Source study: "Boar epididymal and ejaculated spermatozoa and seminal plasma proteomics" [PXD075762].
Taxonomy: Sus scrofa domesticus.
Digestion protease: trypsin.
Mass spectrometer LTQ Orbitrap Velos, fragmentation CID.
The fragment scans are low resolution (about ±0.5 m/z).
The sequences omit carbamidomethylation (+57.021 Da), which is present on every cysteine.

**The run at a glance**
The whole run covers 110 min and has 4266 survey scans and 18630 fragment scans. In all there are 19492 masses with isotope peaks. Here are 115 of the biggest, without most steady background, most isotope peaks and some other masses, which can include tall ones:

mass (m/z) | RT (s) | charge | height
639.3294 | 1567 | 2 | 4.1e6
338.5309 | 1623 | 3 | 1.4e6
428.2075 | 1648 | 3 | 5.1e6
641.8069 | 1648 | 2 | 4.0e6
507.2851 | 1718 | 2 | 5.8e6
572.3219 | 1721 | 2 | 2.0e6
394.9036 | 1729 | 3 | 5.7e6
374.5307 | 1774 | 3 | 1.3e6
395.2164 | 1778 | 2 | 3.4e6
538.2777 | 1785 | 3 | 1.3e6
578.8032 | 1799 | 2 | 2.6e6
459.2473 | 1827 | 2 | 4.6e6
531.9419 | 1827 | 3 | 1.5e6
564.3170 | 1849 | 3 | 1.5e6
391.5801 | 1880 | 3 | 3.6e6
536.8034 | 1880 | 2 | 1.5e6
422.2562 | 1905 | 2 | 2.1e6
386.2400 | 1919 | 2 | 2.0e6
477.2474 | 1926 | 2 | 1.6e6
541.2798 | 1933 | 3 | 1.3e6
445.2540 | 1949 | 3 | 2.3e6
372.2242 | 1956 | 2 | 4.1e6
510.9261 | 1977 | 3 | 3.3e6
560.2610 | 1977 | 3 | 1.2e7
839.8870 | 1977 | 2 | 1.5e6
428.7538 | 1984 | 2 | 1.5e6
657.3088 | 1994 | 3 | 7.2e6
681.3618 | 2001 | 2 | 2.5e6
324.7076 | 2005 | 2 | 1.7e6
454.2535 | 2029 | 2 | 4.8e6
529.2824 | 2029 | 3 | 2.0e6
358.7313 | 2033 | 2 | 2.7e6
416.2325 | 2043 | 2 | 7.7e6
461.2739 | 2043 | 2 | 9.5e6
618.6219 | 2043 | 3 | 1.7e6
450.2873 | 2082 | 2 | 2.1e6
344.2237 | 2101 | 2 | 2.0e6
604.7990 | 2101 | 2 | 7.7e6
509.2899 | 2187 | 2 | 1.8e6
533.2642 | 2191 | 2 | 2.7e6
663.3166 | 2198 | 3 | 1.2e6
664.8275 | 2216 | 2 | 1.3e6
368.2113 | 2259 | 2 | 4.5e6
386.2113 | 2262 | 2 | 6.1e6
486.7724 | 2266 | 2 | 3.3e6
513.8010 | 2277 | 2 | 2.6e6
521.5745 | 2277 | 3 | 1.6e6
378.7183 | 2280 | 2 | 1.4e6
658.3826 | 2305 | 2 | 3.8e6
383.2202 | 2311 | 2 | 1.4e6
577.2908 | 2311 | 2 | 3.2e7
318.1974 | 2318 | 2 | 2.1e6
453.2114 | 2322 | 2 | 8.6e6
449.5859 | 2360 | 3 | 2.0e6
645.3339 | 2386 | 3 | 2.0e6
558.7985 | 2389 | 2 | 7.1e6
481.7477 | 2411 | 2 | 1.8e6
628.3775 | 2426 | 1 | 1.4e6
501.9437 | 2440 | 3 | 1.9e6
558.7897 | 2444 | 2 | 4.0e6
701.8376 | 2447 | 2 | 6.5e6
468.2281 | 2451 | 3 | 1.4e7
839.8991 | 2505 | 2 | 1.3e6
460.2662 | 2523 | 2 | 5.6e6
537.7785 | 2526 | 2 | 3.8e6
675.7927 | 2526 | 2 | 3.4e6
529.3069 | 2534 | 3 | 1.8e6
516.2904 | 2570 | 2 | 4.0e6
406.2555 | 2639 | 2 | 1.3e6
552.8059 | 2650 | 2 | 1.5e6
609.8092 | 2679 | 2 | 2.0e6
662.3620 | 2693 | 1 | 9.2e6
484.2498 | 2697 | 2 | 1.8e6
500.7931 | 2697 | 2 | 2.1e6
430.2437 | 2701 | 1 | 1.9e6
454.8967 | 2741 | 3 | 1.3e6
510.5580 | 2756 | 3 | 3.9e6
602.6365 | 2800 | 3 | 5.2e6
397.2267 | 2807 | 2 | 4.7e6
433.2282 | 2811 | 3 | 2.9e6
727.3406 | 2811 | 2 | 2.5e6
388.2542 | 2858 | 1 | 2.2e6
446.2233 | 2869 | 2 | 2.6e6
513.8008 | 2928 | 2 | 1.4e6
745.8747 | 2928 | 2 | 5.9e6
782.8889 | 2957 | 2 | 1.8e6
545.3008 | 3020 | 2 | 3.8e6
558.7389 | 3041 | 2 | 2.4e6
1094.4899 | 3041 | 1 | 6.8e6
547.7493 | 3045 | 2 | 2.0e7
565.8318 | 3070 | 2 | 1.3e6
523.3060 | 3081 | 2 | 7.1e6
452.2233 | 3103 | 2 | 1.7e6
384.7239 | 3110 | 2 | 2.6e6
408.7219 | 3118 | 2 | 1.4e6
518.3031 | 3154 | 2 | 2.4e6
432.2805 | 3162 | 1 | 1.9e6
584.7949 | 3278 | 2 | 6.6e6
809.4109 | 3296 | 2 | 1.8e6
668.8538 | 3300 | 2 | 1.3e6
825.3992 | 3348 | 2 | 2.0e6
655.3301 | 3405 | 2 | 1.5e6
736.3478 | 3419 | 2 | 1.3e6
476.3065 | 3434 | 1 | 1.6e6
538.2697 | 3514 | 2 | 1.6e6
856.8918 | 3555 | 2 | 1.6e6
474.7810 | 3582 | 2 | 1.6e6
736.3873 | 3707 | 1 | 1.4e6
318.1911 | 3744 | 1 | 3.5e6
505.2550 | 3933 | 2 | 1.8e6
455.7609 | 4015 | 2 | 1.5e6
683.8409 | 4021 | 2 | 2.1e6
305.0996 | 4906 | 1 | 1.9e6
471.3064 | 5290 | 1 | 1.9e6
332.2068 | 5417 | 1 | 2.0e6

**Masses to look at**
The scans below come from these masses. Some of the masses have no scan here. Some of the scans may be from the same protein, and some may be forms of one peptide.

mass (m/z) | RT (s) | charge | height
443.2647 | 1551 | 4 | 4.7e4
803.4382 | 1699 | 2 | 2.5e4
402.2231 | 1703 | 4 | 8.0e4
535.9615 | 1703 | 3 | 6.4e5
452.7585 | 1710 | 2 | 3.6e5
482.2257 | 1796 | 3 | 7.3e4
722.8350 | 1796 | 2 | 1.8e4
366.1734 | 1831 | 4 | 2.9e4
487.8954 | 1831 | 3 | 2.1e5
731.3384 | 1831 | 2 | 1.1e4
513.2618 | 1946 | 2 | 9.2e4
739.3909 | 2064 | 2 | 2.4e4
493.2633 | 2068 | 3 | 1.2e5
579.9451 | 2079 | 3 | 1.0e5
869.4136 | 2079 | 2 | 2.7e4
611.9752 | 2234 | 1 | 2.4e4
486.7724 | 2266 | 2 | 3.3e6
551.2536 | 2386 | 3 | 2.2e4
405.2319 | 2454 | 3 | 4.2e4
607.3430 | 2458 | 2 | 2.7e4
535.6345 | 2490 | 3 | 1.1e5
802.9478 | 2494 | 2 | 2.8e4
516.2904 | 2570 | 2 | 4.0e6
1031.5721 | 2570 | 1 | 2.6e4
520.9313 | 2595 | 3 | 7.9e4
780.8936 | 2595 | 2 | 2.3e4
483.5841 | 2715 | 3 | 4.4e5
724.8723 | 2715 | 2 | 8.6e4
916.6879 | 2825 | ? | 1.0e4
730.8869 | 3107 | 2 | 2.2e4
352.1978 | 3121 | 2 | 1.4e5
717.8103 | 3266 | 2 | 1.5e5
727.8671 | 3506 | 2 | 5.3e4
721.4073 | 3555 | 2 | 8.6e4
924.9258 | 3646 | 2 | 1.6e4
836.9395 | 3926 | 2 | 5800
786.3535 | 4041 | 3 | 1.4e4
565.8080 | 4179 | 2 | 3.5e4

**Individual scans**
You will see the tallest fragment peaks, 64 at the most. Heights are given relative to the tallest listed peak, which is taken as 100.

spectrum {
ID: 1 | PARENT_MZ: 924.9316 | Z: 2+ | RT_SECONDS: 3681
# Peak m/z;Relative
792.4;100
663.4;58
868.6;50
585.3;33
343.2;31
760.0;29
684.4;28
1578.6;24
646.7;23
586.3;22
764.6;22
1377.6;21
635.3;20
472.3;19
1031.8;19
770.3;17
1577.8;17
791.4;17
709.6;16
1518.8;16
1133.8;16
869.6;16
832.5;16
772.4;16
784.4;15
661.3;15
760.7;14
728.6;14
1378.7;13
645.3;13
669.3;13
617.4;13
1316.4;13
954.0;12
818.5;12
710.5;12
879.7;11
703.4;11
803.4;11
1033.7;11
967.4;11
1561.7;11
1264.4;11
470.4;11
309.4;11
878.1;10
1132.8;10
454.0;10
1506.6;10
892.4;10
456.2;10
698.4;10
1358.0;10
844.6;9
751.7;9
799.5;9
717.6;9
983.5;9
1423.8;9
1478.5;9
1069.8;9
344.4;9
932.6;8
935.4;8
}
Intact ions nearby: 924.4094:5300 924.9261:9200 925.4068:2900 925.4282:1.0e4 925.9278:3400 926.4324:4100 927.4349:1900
ID: AGDSPECTVTM[Oxidation]VLEAPR
Assignment confidence: fairly high, 90%
From: Polycystin family receptor for egg jelly (A0A8D0Z542)
Peak annotations:
343.2 → y3
472.3 → y4
585.3 → y5
684.4 → y6
932.6 → y8
1518.8 → y13
760.0 → y13++
803.4 → y14++
818.5 → b8
1264.4 → b12
1377.6 → b13
1506.6 → b14
1577.8 → b15
1378.7 → b13 isotope

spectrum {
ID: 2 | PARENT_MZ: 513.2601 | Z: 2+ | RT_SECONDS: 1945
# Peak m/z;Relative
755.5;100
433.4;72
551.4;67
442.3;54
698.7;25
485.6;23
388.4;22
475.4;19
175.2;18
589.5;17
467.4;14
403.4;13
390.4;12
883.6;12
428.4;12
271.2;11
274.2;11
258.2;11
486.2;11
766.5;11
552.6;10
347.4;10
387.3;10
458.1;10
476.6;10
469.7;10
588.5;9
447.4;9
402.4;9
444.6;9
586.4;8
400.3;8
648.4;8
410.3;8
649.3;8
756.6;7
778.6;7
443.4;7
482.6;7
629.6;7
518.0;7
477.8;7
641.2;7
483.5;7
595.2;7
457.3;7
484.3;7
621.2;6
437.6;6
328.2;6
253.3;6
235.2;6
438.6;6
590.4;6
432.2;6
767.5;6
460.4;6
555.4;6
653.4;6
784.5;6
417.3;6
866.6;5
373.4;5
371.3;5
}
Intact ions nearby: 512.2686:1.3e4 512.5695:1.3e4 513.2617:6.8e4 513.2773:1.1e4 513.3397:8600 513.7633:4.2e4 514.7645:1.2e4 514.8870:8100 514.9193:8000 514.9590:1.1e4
ID: AAQGFYNVR
Assignment confidence: high, 99%
From: Serine hydrolase like 2 (SERHL2, A0A4X1W3U6)
Peak annotations:
175.2 → y1
274.2 → y2
388.4 → y3
551.4 → y4
698.7 → y5
755.5 → y6
883.6 → y7
442.3 → y7++
271.2 → b3
328.2 → b4
475.4 → b5
371.3 → y3-NH3
866.6 → y7-NH3
253.3 → b3-H2O
457.3 → b5-H2O
756.6 → y6 isotope

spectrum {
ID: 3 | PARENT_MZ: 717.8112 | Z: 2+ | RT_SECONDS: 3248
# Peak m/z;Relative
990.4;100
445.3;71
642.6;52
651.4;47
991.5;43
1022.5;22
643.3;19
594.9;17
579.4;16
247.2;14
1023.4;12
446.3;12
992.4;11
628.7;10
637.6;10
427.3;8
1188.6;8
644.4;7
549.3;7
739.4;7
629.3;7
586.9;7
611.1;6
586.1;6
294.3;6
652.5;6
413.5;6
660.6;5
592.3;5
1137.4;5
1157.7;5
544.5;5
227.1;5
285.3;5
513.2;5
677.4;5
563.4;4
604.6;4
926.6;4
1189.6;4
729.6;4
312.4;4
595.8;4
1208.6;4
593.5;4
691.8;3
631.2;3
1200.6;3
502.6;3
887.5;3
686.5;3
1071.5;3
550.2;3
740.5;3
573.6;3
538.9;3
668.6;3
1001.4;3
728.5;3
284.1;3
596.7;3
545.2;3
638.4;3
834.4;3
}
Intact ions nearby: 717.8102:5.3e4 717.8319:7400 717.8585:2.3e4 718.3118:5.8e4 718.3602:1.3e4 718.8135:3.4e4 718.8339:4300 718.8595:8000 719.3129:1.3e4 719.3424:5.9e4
ID: RQCM[Oxidation]DPWPTLD
Assignment confidence: high, 99%
From: WAP domain-containing protein (A0A8D0XEN3)
Peak annotations:
247.2 → y2
728.5 → y6
285.3 → b2
592.3 → b4
1188.6 → b9
594.9 → b9++
651.4 → b10++
445.3 → y4 or b3
990.4 → y8 or b7
1189.6 → b9 isotope

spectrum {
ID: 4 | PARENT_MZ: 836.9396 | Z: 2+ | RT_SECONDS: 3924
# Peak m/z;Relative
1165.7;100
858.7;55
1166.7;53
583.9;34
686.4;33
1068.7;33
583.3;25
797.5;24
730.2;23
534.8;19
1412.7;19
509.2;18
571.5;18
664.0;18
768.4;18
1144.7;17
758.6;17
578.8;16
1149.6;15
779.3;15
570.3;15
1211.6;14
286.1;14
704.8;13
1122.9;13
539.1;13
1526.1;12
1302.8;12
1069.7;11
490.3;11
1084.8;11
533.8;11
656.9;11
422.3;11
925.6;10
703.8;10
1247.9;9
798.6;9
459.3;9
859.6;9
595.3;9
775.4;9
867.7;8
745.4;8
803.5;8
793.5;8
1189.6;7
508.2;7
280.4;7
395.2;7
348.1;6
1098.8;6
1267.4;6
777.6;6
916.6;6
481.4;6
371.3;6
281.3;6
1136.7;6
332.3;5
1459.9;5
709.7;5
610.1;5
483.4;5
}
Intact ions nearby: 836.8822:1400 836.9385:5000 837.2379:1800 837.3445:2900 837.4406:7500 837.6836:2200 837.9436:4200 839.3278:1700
ID: FLSCPPITADSLRPV
Assignment confidence: high, 99%
From: Lamin tail domain containing 2 (A0A4X1VZ79)
Peak annotations:
371.3 → y3
571.5 → y5
686.4 → y6
858.7 → y8
1068.7 → y10
534.8 → y10++
1165.7 → y11
1412.7 → y13
1526.1 → y14
348.1 → b3
508.2 → b4
916.6 → b8
1189.6 → b11
1302.8 → b12
730.2 → b13++
490.3 → b4-H2O
797.5 → b7-H2O
798.6 → b7-H2O isotope
859.6 → y8 isotope
1069.7 → y10 isotope
1166.7 → y11 isotope

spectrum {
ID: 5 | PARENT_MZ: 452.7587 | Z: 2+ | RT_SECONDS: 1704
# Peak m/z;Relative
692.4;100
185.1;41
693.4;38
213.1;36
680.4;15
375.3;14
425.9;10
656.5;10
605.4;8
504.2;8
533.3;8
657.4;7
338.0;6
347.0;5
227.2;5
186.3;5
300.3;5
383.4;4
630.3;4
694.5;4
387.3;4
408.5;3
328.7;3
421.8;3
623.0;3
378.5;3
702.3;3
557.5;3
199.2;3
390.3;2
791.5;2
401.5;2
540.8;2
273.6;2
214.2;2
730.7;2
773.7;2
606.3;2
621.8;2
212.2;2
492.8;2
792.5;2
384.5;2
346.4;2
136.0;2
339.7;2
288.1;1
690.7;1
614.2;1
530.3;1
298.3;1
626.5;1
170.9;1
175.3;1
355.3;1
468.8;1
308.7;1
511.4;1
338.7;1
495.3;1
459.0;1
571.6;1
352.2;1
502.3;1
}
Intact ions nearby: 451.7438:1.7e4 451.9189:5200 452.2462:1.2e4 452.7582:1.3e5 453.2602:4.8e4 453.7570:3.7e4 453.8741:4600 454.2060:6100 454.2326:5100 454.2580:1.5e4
ID: LVSTESLR
Assignment confidence: high, 99%
From: Mitochondria-eating protein (SPATA18, D5K8A2)
Peak annotations:
375.3 → y3
504.2 → y4
605.4 → y5
692.4 → y6
791.5 → y7
213.1 → b2
300.3 → b3
383.4 → b4-H2O
185.1 → a2
384.5 → b4-H2O isotope
606.3 → y5 isotope
693.4 → y6 isotope

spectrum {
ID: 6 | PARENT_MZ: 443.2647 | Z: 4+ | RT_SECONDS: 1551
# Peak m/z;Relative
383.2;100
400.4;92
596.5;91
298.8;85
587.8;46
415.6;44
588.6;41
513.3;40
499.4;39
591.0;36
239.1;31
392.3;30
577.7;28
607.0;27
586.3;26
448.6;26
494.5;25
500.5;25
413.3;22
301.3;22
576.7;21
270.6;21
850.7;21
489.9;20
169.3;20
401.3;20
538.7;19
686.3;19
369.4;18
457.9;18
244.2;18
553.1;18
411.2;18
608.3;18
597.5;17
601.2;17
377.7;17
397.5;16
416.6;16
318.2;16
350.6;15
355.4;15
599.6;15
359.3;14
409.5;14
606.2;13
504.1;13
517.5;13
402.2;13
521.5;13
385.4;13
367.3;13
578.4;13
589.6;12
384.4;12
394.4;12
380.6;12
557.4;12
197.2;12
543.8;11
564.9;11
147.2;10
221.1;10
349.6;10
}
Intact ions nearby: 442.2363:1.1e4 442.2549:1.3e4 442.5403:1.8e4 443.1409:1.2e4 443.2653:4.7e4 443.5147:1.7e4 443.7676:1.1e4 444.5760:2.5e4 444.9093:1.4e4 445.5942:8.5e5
ID: LRNESHLKPVPVVGPK
Assignment confidence: high, 99%
From: Saccharopine dehydrogenase-like oxidoreductase (SCCPDH, A0A4X1T7E3)
Peak annotations:
147.2 → y1
244.2 → y2
301.3 → y3
400.4 → y4
499.4 → y5
596.5 → y6
298.8 → y6++
517.5 → y10++
586.3 → y11++
513.3 → b4
369.4 → b6++
850.7 → b7
489.9 → b8++
587.8 → b10++
392.3 → b10+++
686.3 → b12++
367.3 → b3-NH3
401.3 → y4 isotope
597.5 → y6 isotope

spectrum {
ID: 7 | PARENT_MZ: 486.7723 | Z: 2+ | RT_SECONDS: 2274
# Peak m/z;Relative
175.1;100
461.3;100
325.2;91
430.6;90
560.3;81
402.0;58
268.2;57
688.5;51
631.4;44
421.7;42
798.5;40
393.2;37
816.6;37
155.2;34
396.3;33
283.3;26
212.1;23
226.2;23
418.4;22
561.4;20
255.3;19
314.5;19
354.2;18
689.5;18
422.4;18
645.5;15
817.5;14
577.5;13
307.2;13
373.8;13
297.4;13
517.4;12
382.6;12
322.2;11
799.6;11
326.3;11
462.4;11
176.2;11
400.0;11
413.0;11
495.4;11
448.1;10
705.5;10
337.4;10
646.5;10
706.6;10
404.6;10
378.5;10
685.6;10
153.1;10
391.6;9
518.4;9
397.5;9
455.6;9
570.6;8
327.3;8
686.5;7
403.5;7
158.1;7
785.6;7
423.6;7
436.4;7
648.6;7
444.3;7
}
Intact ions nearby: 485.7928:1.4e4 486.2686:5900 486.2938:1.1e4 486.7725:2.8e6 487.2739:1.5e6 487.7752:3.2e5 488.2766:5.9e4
ID: [Acetyl]-AGPGAVFRR
Assignment confidence: high, 99%
From: Transmembrane protein 256 (A0A8D1AEW6)
Peak annotations:
175.1 → y1
577.5 → y4
648.6 → y5
705.5 → y6
402.0 → y7++
430.6 → y8++
268.2 → b3
325.2 → b4
396.3 → b5
495.4 → b6
798.5 → b8
158.1 → y1-NH3
785.6 → y7-NH3
153.1 → b2-H2O
307.2 → b4-H2O
397.5 → b5 isotope
799.6 → b8 isotope

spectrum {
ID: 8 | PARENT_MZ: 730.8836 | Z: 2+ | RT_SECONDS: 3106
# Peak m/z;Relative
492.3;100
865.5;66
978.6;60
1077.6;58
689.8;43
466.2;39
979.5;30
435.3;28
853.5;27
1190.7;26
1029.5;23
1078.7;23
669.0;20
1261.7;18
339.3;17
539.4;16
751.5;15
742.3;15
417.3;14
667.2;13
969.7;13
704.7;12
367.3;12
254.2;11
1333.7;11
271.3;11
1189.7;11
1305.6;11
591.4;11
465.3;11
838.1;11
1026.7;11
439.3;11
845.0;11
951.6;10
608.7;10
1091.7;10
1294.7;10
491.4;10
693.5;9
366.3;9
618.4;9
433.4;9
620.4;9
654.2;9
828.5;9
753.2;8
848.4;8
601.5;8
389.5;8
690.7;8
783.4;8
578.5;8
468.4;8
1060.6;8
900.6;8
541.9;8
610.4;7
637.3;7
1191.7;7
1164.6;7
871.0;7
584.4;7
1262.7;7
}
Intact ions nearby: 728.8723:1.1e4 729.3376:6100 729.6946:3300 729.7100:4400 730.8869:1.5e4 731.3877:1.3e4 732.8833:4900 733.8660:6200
ID: QAAIVLNCVGPYR
Assignment confidence: fairly high, 90%
From: a variant or close relative of Saccharopine dehydrogenase-like oxidoreductase (SCCPDH, A0A4X1T7E3)
Peak annotations:
435.3 → y3
492.3 → y4
591.4 → y5
751.5 → y6
865.5 → y7
433.4 → y7++
978.6 → y8
1077.6 → y9
539.4 → y9++
1190.7 → y10
1261.7 → y11
271.3 → b3
969.7 → b9
1026.7 → b10
417.3 → y3-H2O
848.4 → y7-NH3
1060.6 → y9-NH3
254.2 → b3-NH3
366.3 → b4-H2O
367.3 → b4-NH3
465.3 → b5-H2O
466.2 → b5-NH3
578.5 → b6-H2O
693.5 → b7-NH3
853.5 → b8-NH3
951.6 → b9-H2O
979.5 → y8 isotope
1078.7 → y9 isotope
1191.7 → y10 isotope
1262.7 → y11 isotope

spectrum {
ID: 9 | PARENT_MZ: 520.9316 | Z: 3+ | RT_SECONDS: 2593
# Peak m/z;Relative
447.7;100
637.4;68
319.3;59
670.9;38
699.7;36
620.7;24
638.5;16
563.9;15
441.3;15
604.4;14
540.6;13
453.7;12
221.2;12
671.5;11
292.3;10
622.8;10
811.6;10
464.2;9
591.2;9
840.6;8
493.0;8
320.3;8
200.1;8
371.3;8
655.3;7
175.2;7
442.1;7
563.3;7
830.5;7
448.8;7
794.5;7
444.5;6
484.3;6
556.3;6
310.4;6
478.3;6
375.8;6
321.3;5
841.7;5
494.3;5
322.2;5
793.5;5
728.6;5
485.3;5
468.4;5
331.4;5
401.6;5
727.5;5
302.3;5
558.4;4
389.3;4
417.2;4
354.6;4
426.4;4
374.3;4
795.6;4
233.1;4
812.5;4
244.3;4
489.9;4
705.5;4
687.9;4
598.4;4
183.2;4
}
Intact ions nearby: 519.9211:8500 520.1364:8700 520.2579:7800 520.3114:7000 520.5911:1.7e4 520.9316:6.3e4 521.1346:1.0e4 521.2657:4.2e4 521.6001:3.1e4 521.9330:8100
ID: YGPYSSVGLPVEHR
Assignment confidence: high, 99%
From: Uncharacterized protein (C14H10orf53, A0A8D0YBE8)
Peak annotations:
175.2 → y1
441.3 → y3
637.4 → y5
319.3 → y5++
622.8 → y11++
670.9 → y12++
447.7 → y12+++
699.7 → y13++
221.2 → b2
655.3 → b6
811.6 → b8
793.5 → b8-H2O
453.7 → y8++ or b9-H2O++
540.6 → y4 or y10++
638.5 → y5 isotope
812.5 → b8 isotope

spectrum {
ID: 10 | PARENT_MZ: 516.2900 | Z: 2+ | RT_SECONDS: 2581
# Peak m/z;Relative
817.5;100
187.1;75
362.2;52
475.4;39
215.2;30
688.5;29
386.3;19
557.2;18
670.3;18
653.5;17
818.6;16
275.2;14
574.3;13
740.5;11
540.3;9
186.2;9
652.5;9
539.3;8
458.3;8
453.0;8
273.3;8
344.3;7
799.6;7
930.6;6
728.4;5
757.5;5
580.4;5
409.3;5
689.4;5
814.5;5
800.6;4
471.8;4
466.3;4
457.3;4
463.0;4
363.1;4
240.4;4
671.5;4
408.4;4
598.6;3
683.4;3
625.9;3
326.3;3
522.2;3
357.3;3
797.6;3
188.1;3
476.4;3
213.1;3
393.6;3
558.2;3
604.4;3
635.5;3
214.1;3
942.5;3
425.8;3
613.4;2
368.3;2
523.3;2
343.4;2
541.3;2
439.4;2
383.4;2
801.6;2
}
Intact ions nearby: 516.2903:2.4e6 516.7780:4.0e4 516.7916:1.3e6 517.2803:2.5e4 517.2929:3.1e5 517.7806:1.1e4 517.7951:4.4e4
ID: TLENVLSGKA
Assignment confidence: high, 99%
From: NADH dehydrogenase [ubiquinone] 1 alpha subcomplex subunit 2 (A0A4X1SGR8)
Peak annotations:
275.2 → y3
362.2 → y4
475.4 → y5
574.3 → y6
688.5 → y7
817.5 → y8
930.6 → y9
215.2 → b2
557.2 → b5
670.3 → b6
757.5 → b7
814.5 → b8
942.5 → b9
326.3 → b3-H2O
539.3 → b5-H2O
540.3 → b5-NH3
652.5 → b6-H2O
653.5 → b6-NH3
740.5 → b7-NH3
187.1 → a2
363.1 → y4 isotope
476.4 → y5 isotope
541.3 → b5-NH3 isotope
558.2 → b5 isotope
689.4 → y7 isotope
818.6 → y8 isotope

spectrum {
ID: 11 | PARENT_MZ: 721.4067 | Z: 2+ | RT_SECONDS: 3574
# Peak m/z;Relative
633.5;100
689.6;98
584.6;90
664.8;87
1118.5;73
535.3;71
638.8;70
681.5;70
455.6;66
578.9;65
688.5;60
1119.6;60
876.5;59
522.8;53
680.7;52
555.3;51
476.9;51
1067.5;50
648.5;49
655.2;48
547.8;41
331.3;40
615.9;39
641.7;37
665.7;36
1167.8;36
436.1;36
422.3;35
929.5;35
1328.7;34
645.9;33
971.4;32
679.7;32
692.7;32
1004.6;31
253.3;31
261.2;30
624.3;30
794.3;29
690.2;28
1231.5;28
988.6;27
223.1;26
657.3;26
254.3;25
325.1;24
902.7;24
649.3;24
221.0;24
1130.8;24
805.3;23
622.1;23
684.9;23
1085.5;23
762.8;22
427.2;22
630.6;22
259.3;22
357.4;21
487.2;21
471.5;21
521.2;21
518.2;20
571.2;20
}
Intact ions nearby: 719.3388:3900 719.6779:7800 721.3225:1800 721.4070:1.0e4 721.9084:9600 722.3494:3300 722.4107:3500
ID: LPINQDLLLM[Oxidation]QK
Assignment confidence: high, 99%
From: 1-phosphatidylinositol 4,5-bisphosphate phosphodiesterase delta-4 (PLCD4, Q8SPR7)
Peak annotations:
422.3 → y3
535.3 → y4
648.5 → y5
876.5 → y7
1004.6 → y8
1118.5 → y9
1231.5 → y10
1328.7 → y11
681.5 → b6
794.3 → b7
1167.8 → b10
518.2 → y4-NH3
649.3 → y5 isotope
1119.6 → y9 isotope

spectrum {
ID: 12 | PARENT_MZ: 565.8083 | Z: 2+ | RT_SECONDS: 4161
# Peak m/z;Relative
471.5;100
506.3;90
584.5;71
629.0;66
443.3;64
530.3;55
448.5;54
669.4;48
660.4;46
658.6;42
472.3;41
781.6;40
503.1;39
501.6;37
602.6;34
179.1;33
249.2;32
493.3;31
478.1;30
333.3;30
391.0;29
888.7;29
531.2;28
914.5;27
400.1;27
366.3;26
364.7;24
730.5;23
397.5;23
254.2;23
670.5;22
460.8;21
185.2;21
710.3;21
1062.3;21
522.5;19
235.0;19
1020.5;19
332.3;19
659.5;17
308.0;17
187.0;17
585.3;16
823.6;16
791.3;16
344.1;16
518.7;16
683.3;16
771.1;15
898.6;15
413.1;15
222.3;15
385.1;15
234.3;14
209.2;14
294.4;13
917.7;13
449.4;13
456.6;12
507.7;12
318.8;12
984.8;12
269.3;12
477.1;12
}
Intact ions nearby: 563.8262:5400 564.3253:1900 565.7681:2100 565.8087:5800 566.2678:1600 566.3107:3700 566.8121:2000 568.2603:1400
ID: [Gln->pyro-Glu]-QPVYIVDVSK
Assignment confidence: high, 99%
From: NADH dehydrogenase [ubiquinone] 1 alpha subcomplex subunit 9, mitochondrial (NDUFA9, A0A287AE88)
Peak annotations:
234.3 → y2
333.3 → y3
448.5 → y4
660.4 → y6
823.6 → y7
209.2 → b2
471.5 → b4
584.5 → b5
683.3 → b6
984.8 → b9
449.4 → y4 isotope
472.3 → b4 isotope
585.3 → b5 isotope

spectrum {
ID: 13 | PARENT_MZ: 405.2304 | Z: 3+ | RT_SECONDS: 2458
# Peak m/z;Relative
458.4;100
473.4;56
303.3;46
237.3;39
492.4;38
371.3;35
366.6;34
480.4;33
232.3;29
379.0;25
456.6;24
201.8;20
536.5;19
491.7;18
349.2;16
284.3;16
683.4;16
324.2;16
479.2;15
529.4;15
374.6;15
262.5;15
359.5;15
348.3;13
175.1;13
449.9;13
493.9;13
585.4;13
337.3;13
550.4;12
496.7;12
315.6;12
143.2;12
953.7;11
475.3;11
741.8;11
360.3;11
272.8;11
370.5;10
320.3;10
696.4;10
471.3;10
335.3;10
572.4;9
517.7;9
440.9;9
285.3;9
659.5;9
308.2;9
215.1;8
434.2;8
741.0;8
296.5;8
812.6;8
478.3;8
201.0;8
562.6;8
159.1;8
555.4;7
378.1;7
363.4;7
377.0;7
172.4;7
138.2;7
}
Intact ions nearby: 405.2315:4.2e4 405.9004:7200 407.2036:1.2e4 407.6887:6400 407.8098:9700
ID: RTSLPWAVAGR
Assignment confidence: high, 99%
From: Saccharopine dehydrogenase-like oxidoreductase (SCCPDH, A0A4X1T7E3)
Peak annotations:
175.1 → y1
232.3 → y2
303.3 → y3
201.8 → y4++
473.4 → y5
237.3 → y5++
659.5 → y6
379.0 → y7++
529.4 → y10++
458.4 → b4
555.4 → b5
371.3 → b6++
812.6 → b7
456.6 → b8++
159.1 → imm. W

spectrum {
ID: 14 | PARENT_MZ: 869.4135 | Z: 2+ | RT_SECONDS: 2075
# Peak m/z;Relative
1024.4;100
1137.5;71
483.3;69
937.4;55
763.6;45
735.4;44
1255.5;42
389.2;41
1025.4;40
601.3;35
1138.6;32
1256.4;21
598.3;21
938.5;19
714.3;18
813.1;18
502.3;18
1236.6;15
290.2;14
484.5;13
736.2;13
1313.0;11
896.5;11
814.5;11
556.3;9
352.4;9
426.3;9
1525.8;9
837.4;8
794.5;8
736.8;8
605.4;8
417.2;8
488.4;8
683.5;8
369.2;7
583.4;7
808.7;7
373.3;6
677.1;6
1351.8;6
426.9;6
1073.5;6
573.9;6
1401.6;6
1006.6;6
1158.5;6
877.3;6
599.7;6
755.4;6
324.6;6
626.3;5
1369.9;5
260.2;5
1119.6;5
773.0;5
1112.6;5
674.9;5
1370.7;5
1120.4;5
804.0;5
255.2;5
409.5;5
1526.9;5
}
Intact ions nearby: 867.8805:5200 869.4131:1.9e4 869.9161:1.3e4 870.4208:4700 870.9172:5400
ID: IVCEVLSSDHDGGPPR
Assignment confidence: high, 99%
From: Rhophilin associated tail protein 1 (ROPN1, I3LT05)
Peak annotations:
369.2 → y3
426.3 → y4
483.3 → y5
598.3 → y6
735.4 → y7
937.4 → y9
1024.4 → y10
1137.5 → y11
1236.6 → y12
683.5 → y13++
1525.8 → y14
763.6 → y14++
813.1 → y15++
373.3 → b3
502.3 → b4
601.3 → b5
714.3 → b6
1255.5 → b11
255.2 → y2-NH3
1119.6 → y11-H2O
804.0 → y15-H2O++
583.4 → b5-H2O
1112.6 → a10
484.5 → y5 isotope
938.5 → y9 isotope
1025.4 → y10 isotope
1138.6 → y11 isotope
1256.4 → b11 isotope
1526.9 → y14 isotope

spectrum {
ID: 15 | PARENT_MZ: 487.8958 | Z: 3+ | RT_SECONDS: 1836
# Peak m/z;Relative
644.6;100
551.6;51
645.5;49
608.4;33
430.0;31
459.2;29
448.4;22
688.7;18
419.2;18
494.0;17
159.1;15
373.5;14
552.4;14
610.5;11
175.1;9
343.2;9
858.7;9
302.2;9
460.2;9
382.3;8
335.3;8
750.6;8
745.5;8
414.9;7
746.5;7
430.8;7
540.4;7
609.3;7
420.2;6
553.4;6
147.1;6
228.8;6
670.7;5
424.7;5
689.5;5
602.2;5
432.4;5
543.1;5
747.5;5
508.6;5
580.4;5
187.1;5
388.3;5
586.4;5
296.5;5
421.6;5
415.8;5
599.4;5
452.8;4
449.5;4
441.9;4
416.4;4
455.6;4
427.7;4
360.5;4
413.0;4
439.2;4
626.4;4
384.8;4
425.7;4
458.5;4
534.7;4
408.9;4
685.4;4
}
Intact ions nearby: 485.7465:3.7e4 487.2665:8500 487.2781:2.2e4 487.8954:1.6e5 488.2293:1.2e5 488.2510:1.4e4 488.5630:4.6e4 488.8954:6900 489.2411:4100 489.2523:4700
ID: SSWDKIHCICR
Assignment confidence: high, 99%
From: Polycystin family receptor for egg jelly (A0A8D0Z542)
Peak annotations:
335.3 → y2
448.4 → y3
608.4 → y4
745.5 → y5
373.5 → y5++
858.7 → y6
494.0 → y7++
551.6 → y8++
459.2 → y10+++
343.2 → b3-H2O
586.4 → b5-H2O
175.1 → b2 or y1
644.6 → y9++ or b10++
159.1 → imm. W
449.5 → y3 isotope
609.3 → y4 isotope

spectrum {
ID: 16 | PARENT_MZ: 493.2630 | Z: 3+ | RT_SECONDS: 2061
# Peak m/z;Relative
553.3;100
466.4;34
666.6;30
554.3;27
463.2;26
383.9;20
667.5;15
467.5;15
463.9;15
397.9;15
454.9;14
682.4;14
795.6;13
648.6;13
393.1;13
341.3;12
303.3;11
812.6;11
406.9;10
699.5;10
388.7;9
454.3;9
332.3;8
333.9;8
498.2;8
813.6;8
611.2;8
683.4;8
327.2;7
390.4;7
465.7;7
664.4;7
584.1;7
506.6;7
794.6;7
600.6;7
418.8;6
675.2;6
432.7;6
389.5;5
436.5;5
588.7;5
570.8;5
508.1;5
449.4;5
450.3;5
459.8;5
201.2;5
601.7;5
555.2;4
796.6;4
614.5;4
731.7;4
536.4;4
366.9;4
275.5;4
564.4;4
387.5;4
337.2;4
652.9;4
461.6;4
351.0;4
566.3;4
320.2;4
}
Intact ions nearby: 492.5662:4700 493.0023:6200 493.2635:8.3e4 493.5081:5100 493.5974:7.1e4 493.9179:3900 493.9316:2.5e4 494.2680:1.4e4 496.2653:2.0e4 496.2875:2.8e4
ID: QERPTSLLSYQR
Assignment confidence: high, 99%
From: Calicin (CCIN, F1ST87)
Peak annotations:
303.3 → y2
466.4 → y3
553.3 → y4
666.6 → y5
333.9 → y5++
390.4 → y6++
611.2 → y10++
699.5 → b6
812.6 → b7
406.9 → b7++
463.2 → b8++
341.3 → b6-H2O++
397.9 → b7-H2O++
554.3 → y4 isotope
667.5 → y5 isotope

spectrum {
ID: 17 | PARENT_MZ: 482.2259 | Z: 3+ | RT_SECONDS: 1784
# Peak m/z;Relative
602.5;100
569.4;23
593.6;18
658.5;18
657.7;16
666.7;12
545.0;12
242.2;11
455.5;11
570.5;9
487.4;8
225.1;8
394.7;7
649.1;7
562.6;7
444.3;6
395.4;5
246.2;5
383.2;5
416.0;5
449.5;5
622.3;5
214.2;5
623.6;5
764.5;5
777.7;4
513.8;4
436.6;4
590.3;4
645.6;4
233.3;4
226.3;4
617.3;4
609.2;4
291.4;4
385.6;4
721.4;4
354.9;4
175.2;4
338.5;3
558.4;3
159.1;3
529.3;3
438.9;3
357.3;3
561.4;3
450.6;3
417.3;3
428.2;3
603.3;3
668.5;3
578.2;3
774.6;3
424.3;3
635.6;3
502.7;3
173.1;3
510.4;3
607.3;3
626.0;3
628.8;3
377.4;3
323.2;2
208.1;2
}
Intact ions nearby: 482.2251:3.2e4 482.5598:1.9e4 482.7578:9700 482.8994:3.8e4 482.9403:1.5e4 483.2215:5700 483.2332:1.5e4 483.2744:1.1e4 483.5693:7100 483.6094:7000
ID: LQDDGM[Oxidation]TVWHAR
Assignment confidence: high, 99%
From: 1-phosphatidylinositol 4,5-bisphosphate phosphodiesterase delta-4 (PLCD4, Q8SPR7)
Peak annotations:
175.2 → y1
246.2 → y2
383.2 → y3
569.4 → y4
668.5 → y5
487.4 → y8++
545.0 → y9++
602.5 → y10++
666.7 → y11++
242.2 → b2
357.3 → b3
529.3 → b5
214.2 → a2
593.6 → y10-H2O++ or y10-NH3++
657.7 → y11-H2O++ or y11-NH3++
159.1 → imm. W
570.5 → y4 isotope

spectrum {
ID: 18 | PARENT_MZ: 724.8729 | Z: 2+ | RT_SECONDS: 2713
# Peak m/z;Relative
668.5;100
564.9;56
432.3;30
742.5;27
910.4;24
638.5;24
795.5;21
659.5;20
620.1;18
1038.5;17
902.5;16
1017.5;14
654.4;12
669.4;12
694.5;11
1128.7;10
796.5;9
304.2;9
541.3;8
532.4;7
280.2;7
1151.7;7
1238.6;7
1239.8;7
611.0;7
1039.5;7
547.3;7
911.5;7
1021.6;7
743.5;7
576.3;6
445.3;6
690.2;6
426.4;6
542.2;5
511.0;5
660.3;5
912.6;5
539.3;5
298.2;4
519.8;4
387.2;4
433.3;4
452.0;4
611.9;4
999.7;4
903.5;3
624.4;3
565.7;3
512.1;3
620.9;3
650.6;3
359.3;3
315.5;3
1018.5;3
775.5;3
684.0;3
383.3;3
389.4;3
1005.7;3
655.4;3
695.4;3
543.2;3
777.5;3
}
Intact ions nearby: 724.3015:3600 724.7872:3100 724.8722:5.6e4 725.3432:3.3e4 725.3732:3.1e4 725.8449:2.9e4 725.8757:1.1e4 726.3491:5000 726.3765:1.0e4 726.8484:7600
ID: IPSLQDTFDKER
Assignment confidence: high, 99%
From: Mitochondria-eating protein (SPATA18, D5K8A2)
Peak annotations:
304.2 → y2
432.3 → y3
547.3 → y4
694.5 → y5
795.5 → y6
910.4 → y7
1038.5 → y8
519.8 → y8++
1151.7 → y9
576.3 → y9++
1238.6 → y10
620.1 → y10++
668.5 → y11++
298.2 → b3
539.3 → b5
654.4 → b6
902.5 → b8
1017.5 → b9
777.5 → y6-H2O
1021.6 → y8-NH3
659.5 → y11-H2O++
280.2 → b3-H2O
1128.7 → b10-NH3
383.3 → a4
433.3 → y3 isotope
655.4 → b6 isotope
695.4 → y5 isotope
796.5 → y6 isotope
903.5 → b8 isotope
911.5 → y7 isotope
1018.5 → b9 isotope
1039.5 → y8 isotope
1239.8 → y10 isotope

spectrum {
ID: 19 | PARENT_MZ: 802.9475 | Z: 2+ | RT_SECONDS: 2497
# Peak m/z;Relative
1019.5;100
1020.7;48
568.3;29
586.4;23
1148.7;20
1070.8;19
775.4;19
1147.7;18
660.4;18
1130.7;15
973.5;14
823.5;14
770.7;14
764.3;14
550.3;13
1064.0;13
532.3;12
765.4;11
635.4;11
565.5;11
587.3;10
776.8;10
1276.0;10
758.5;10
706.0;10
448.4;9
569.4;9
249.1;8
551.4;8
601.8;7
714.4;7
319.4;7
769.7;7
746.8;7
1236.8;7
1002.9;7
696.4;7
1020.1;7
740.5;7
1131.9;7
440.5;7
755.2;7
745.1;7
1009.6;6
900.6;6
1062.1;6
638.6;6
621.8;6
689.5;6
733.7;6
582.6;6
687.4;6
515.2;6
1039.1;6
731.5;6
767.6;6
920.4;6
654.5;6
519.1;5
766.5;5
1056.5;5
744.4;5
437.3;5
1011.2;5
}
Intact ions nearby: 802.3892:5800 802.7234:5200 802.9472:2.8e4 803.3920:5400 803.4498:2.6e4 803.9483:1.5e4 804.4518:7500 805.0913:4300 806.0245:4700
Relative to scan 12, the neutral mass is about 474.28 Da heavier. The peaks in common include scan 12's y4, y6 and y7.
ID: ETVKQPVYIVDVSK
Assignment confidence: high, 99%
From: NADH dehydrogenase [ubiquinone] 1 alpha subcomplex subunit 9, mitochondrial (NDUFA9, A0A287AE88)
Peak annotations:
448.4 → y4
660.4 → y6
823.5 → y7
1019.5 → y9
1147.7 → y10
638.6 → y11++
586.4 → b5
1130.7 → y10-NH3
565.5 → y10-H2O++
568.3 → b5-H2O
587.3 → b5 isotope
1131.9 → y10-NH3 isotope

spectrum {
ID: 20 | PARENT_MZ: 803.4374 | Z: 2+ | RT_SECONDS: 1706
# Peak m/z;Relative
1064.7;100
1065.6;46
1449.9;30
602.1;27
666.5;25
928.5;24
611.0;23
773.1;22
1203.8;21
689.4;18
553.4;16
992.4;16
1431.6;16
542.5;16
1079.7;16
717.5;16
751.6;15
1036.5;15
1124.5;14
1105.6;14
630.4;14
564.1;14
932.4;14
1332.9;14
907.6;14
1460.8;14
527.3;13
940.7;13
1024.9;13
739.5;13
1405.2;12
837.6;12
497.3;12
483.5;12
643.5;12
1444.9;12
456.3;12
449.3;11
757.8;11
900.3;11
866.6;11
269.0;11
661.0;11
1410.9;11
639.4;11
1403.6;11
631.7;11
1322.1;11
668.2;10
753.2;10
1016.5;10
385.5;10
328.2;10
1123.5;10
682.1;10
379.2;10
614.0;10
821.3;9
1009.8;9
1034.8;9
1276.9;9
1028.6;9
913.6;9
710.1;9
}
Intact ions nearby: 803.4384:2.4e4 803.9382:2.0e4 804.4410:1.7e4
Relative to scan 16, this peptide measures about 128.09 Da heavier. Recurring here: scan 16's y4, y5 and y10++. Shifted by that mass: scan 16's b7 to 940.7 (b8 here).
ID: KQERPTSLLSYQR
Assignment confidence: high, 99%
From: Calicin (CCIN, F1ST87)
Peak annotations:
553.4 → y4
666.5 → y5
866.6 → y7
1064.7 → y9
611.0 → y10++
739.5 → y12++
542.5 → b4
639.4 → b5
940.7 → b8
449.3 → y3-NH3
1460.8 → y12-NH3
1065.6 → y9 isotope

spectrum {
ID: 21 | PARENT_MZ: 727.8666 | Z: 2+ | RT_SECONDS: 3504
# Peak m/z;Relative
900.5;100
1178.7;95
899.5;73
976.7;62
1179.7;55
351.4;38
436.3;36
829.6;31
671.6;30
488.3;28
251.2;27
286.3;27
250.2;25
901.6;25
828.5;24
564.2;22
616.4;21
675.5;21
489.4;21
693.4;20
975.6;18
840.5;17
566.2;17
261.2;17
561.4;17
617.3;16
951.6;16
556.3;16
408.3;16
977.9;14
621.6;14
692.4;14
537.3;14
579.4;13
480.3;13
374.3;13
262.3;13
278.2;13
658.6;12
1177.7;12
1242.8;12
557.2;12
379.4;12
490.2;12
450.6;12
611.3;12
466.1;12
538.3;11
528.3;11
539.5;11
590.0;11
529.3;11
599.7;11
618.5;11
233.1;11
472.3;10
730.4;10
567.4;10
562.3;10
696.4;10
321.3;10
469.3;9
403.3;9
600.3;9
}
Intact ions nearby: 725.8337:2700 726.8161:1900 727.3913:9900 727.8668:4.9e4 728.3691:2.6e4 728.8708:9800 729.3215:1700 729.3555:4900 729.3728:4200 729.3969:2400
ID: NYNSFVLQN[Deamidated]LNK
Assignment confidence: low, 55%
Not ruled out: NYNSFVLQ[Deamidated]NLNK - very low, 20%; NYNSFVLQNLN[Deamidated]K - very low, 15%
The fragments leave the site open.
From: Calicin (CCIN, F1ST87)
Peak annotations under the best match:
730.4 → y6
829.6 → y7
976.7 → y8
1177.7 → y10
278.2 → b2
472.3 → y4-NH3
600.3 → y5-NH3
250.2 → a2
261.2 → y2 or b2-NH3
374.3 → y3 or b3-H2O

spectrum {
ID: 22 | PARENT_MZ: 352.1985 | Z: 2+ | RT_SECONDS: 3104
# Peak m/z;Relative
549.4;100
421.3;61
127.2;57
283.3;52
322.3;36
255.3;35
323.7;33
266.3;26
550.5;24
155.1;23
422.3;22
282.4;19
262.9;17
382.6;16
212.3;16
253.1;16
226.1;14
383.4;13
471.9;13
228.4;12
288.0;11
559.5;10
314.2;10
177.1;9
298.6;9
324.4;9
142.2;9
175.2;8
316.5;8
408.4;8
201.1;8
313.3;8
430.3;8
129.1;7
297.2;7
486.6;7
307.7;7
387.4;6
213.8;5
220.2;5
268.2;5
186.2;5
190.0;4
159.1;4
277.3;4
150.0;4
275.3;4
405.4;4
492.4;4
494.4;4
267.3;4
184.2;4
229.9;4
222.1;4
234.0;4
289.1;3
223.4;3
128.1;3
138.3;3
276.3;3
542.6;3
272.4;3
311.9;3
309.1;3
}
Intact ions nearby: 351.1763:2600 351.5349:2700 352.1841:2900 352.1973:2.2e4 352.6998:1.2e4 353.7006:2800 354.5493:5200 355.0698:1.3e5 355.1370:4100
ID: GPGAVFR
Assignment confidence: high, 99%
From: Transmembrane protein 256 (A0A8D1AEW6)
Peak annotations:
175.2 → y1
322.3 → y2
421.3 → y3
492.4 → y4
549.4 → y5
323.7 → y6++
155.1 → b2
212.3 → b3
283.3 → b4
127.2 → a2
184.2 → a3
422.3 → y3 isotope
550.5 → y5 isotope

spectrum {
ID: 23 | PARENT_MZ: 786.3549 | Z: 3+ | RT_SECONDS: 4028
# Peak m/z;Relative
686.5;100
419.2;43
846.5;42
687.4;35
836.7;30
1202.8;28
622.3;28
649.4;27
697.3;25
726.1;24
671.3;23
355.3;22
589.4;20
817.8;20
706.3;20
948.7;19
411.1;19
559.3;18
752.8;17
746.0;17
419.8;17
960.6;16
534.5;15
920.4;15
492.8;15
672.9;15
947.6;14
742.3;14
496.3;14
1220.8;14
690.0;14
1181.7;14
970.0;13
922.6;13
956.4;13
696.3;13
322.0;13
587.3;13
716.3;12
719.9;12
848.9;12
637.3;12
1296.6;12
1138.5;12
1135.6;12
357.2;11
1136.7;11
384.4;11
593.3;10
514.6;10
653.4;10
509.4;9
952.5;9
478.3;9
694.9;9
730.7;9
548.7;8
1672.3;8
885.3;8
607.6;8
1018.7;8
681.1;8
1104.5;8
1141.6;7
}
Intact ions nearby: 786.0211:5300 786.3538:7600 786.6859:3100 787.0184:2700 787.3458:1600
ID: no peptide assigned

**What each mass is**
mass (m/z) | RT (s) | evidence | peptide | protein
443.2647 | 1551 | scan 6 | LRNESHLKPVPVVGPK | SCCPDH
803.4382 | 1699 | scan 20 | KQERPTSLLSYQR | CCIN
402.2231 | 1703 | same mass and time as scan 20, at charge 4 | KQERPTSLLSYQR | CCIN
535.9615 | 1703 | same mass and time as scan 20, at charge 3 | KQERPTSLLSYQR | CCIN
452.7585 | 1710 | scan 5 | LVSTESLR | SPATA18
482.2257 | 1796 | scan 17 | LQDDGM[Oxidation]TVWHAR | PLCD4
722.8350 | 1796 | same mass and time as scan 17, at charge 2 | LQDDGM[Oxidation]TVWHAR | PLCD4
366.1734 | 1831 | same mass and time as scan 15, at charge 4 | SSWDKIHCICR | Polycystin family receptor for egg jelly (A0A8D0Z542)
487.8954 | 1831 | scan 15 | SSWDKIHCICR | Polycystin family receptor for egg jelly (A0A8D0Z542)
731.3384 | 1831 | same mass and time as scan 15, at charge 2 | SSWDKIHCICR | Polycystin family receptor for egg jelly (A0A8D0Z542)
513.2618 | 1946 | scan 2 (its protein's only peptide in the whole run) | AAQGFYNVR | SERHL2 (rests on one peptide)
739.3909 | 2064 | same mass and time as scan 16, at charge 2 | QERPTSLLSYQR | CCIN
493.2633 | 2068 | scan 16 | QERPTSLLSYQR | CCIN
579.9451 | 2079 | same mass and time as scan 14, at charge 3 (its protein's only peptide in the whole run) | IVCEVLSSDHDGGPPR | ROPN1 (rests on one peptide)
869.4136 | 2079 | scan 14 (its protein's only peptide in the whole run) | IVCEVLSSDHDGGPPR | ROPN1 (rests on one peptide)
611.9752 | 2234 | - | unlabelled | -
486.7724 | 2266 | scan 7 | [Acetyl]-AGPGAVFRR | Transmembrane protein 256 (A0A8D1AEW6)
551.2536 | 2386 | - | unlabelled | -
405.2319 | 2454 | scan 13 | RTSLPWAVAGR | SCCPDH
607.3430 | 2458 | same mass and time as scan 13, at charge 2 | RTSLPWAVAGR | SCCPDH
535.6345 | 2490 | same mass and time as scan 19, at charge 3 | ETVKQPVYIVDVSK | NDUFA9
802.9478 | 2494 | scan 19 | ETVKQPVYIVDVSK | NDUFA9
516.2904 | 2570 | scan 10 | TLENVLSGKA | NADH dehydrogenase [ubiquinone] 1 alpha subcomplex subunit 2 (A0A4X1SGR8)
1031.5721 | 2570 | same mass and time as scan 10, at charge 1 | TLENVLSGKA | NADH dehydrogenase [ubiquinone] 1 alpha subcomplex subunit 2 (A0A4X1SGR8)
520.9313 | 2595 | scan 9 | YGPYSSVGLPVEHR | C14H10orf53
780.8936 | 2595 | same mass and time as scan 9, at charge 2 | YGPYSSVGLPVEHR | C14H10orf53
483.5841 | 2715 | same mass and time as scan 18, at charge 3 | IPSLQDTFDKER | SPATA18
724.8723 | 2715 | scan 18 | IPSLQDTFDKER | SPATA18
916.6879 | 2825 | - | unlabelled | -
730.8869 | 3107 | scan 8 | QAAIVLNCVGPYR | a variant or close relative of SCCPDH
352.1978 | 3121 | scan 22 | GPGAVFR | Transmembrane protein 256 (A0A8D1AEW6)
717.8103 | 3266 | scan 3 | RQCM[Oxidation]DPWPTLD | WAP domain-containing protein (A0A8D0XEN3)
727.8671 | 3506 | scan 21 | NYNSFVLQN[Deamidated]LNK (site uncertain) | CCIN
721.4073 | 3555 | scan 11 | LPINQDLLLM[Oxidation]QK | PLCD4
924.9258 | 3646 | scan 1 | AGDSPECTVTM[Oxidation]VLEAPR | Polycystin family receptor for egg jelly (A0A8D0Z542)
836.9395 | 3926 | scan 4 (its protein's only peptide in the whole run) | FLSCPPITADSLRPV | Lamin tail domain containing 2 (A0A4X1VZ79) (rests on one peptide)
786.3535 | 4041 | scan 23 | unlabelled | -
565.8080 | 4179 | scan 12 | [Gln->pyro-Glu]-QPVYIVDVSK | NDUFA9

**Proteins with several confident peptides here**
- Scans 1 and 15: 2 peptides of Polycystin family receptor for egg jelly (A0A8D0Z542). These scans cover residues 1070-1086 and 1126-1136 of its 2256 residues.
- Scans 5 and 18: 2 peptides of Mitochondria-eating protein (SPATA18, D5K8A2). These scans cover residues 8-15 and 99-110 of its 560 residues.
- Scans 6, 8 and 13: 3 peptides of Saccharopine dehydrogenase-like oxidoreductase (SCCPDH, A0A4X1T7E3) or of its close relatives.
- Scans 7 and 22: 2 peptides of Transmembrane protein 256 (A0A8D1AEW6). These scans cover residues 2-10 of its 148 residues.
- Scans 11 and 17: 2 peptides of 1-phosphatidylinositol 4,5-bisphosphate phosphodiesterase delta-4 (PLCD4, Q8SPR7). These scans cover residues 16-27 and 47-58 of its 772 residues.
- Scans 12 and 19: 2 peptides of NADH dehydrogenase [ubiquinone] 1 alpha subcomplex subunit 9, mitochondrial (NDUFA9, A0A287AE88). These scans cover residues 234-247 of its 407 residues.
- Scans 16, 20 and 21: 3 peptides of Calicin (CCIN, F1ST87). These scans cover residues 9-20 and 261-273 of its 588 residues.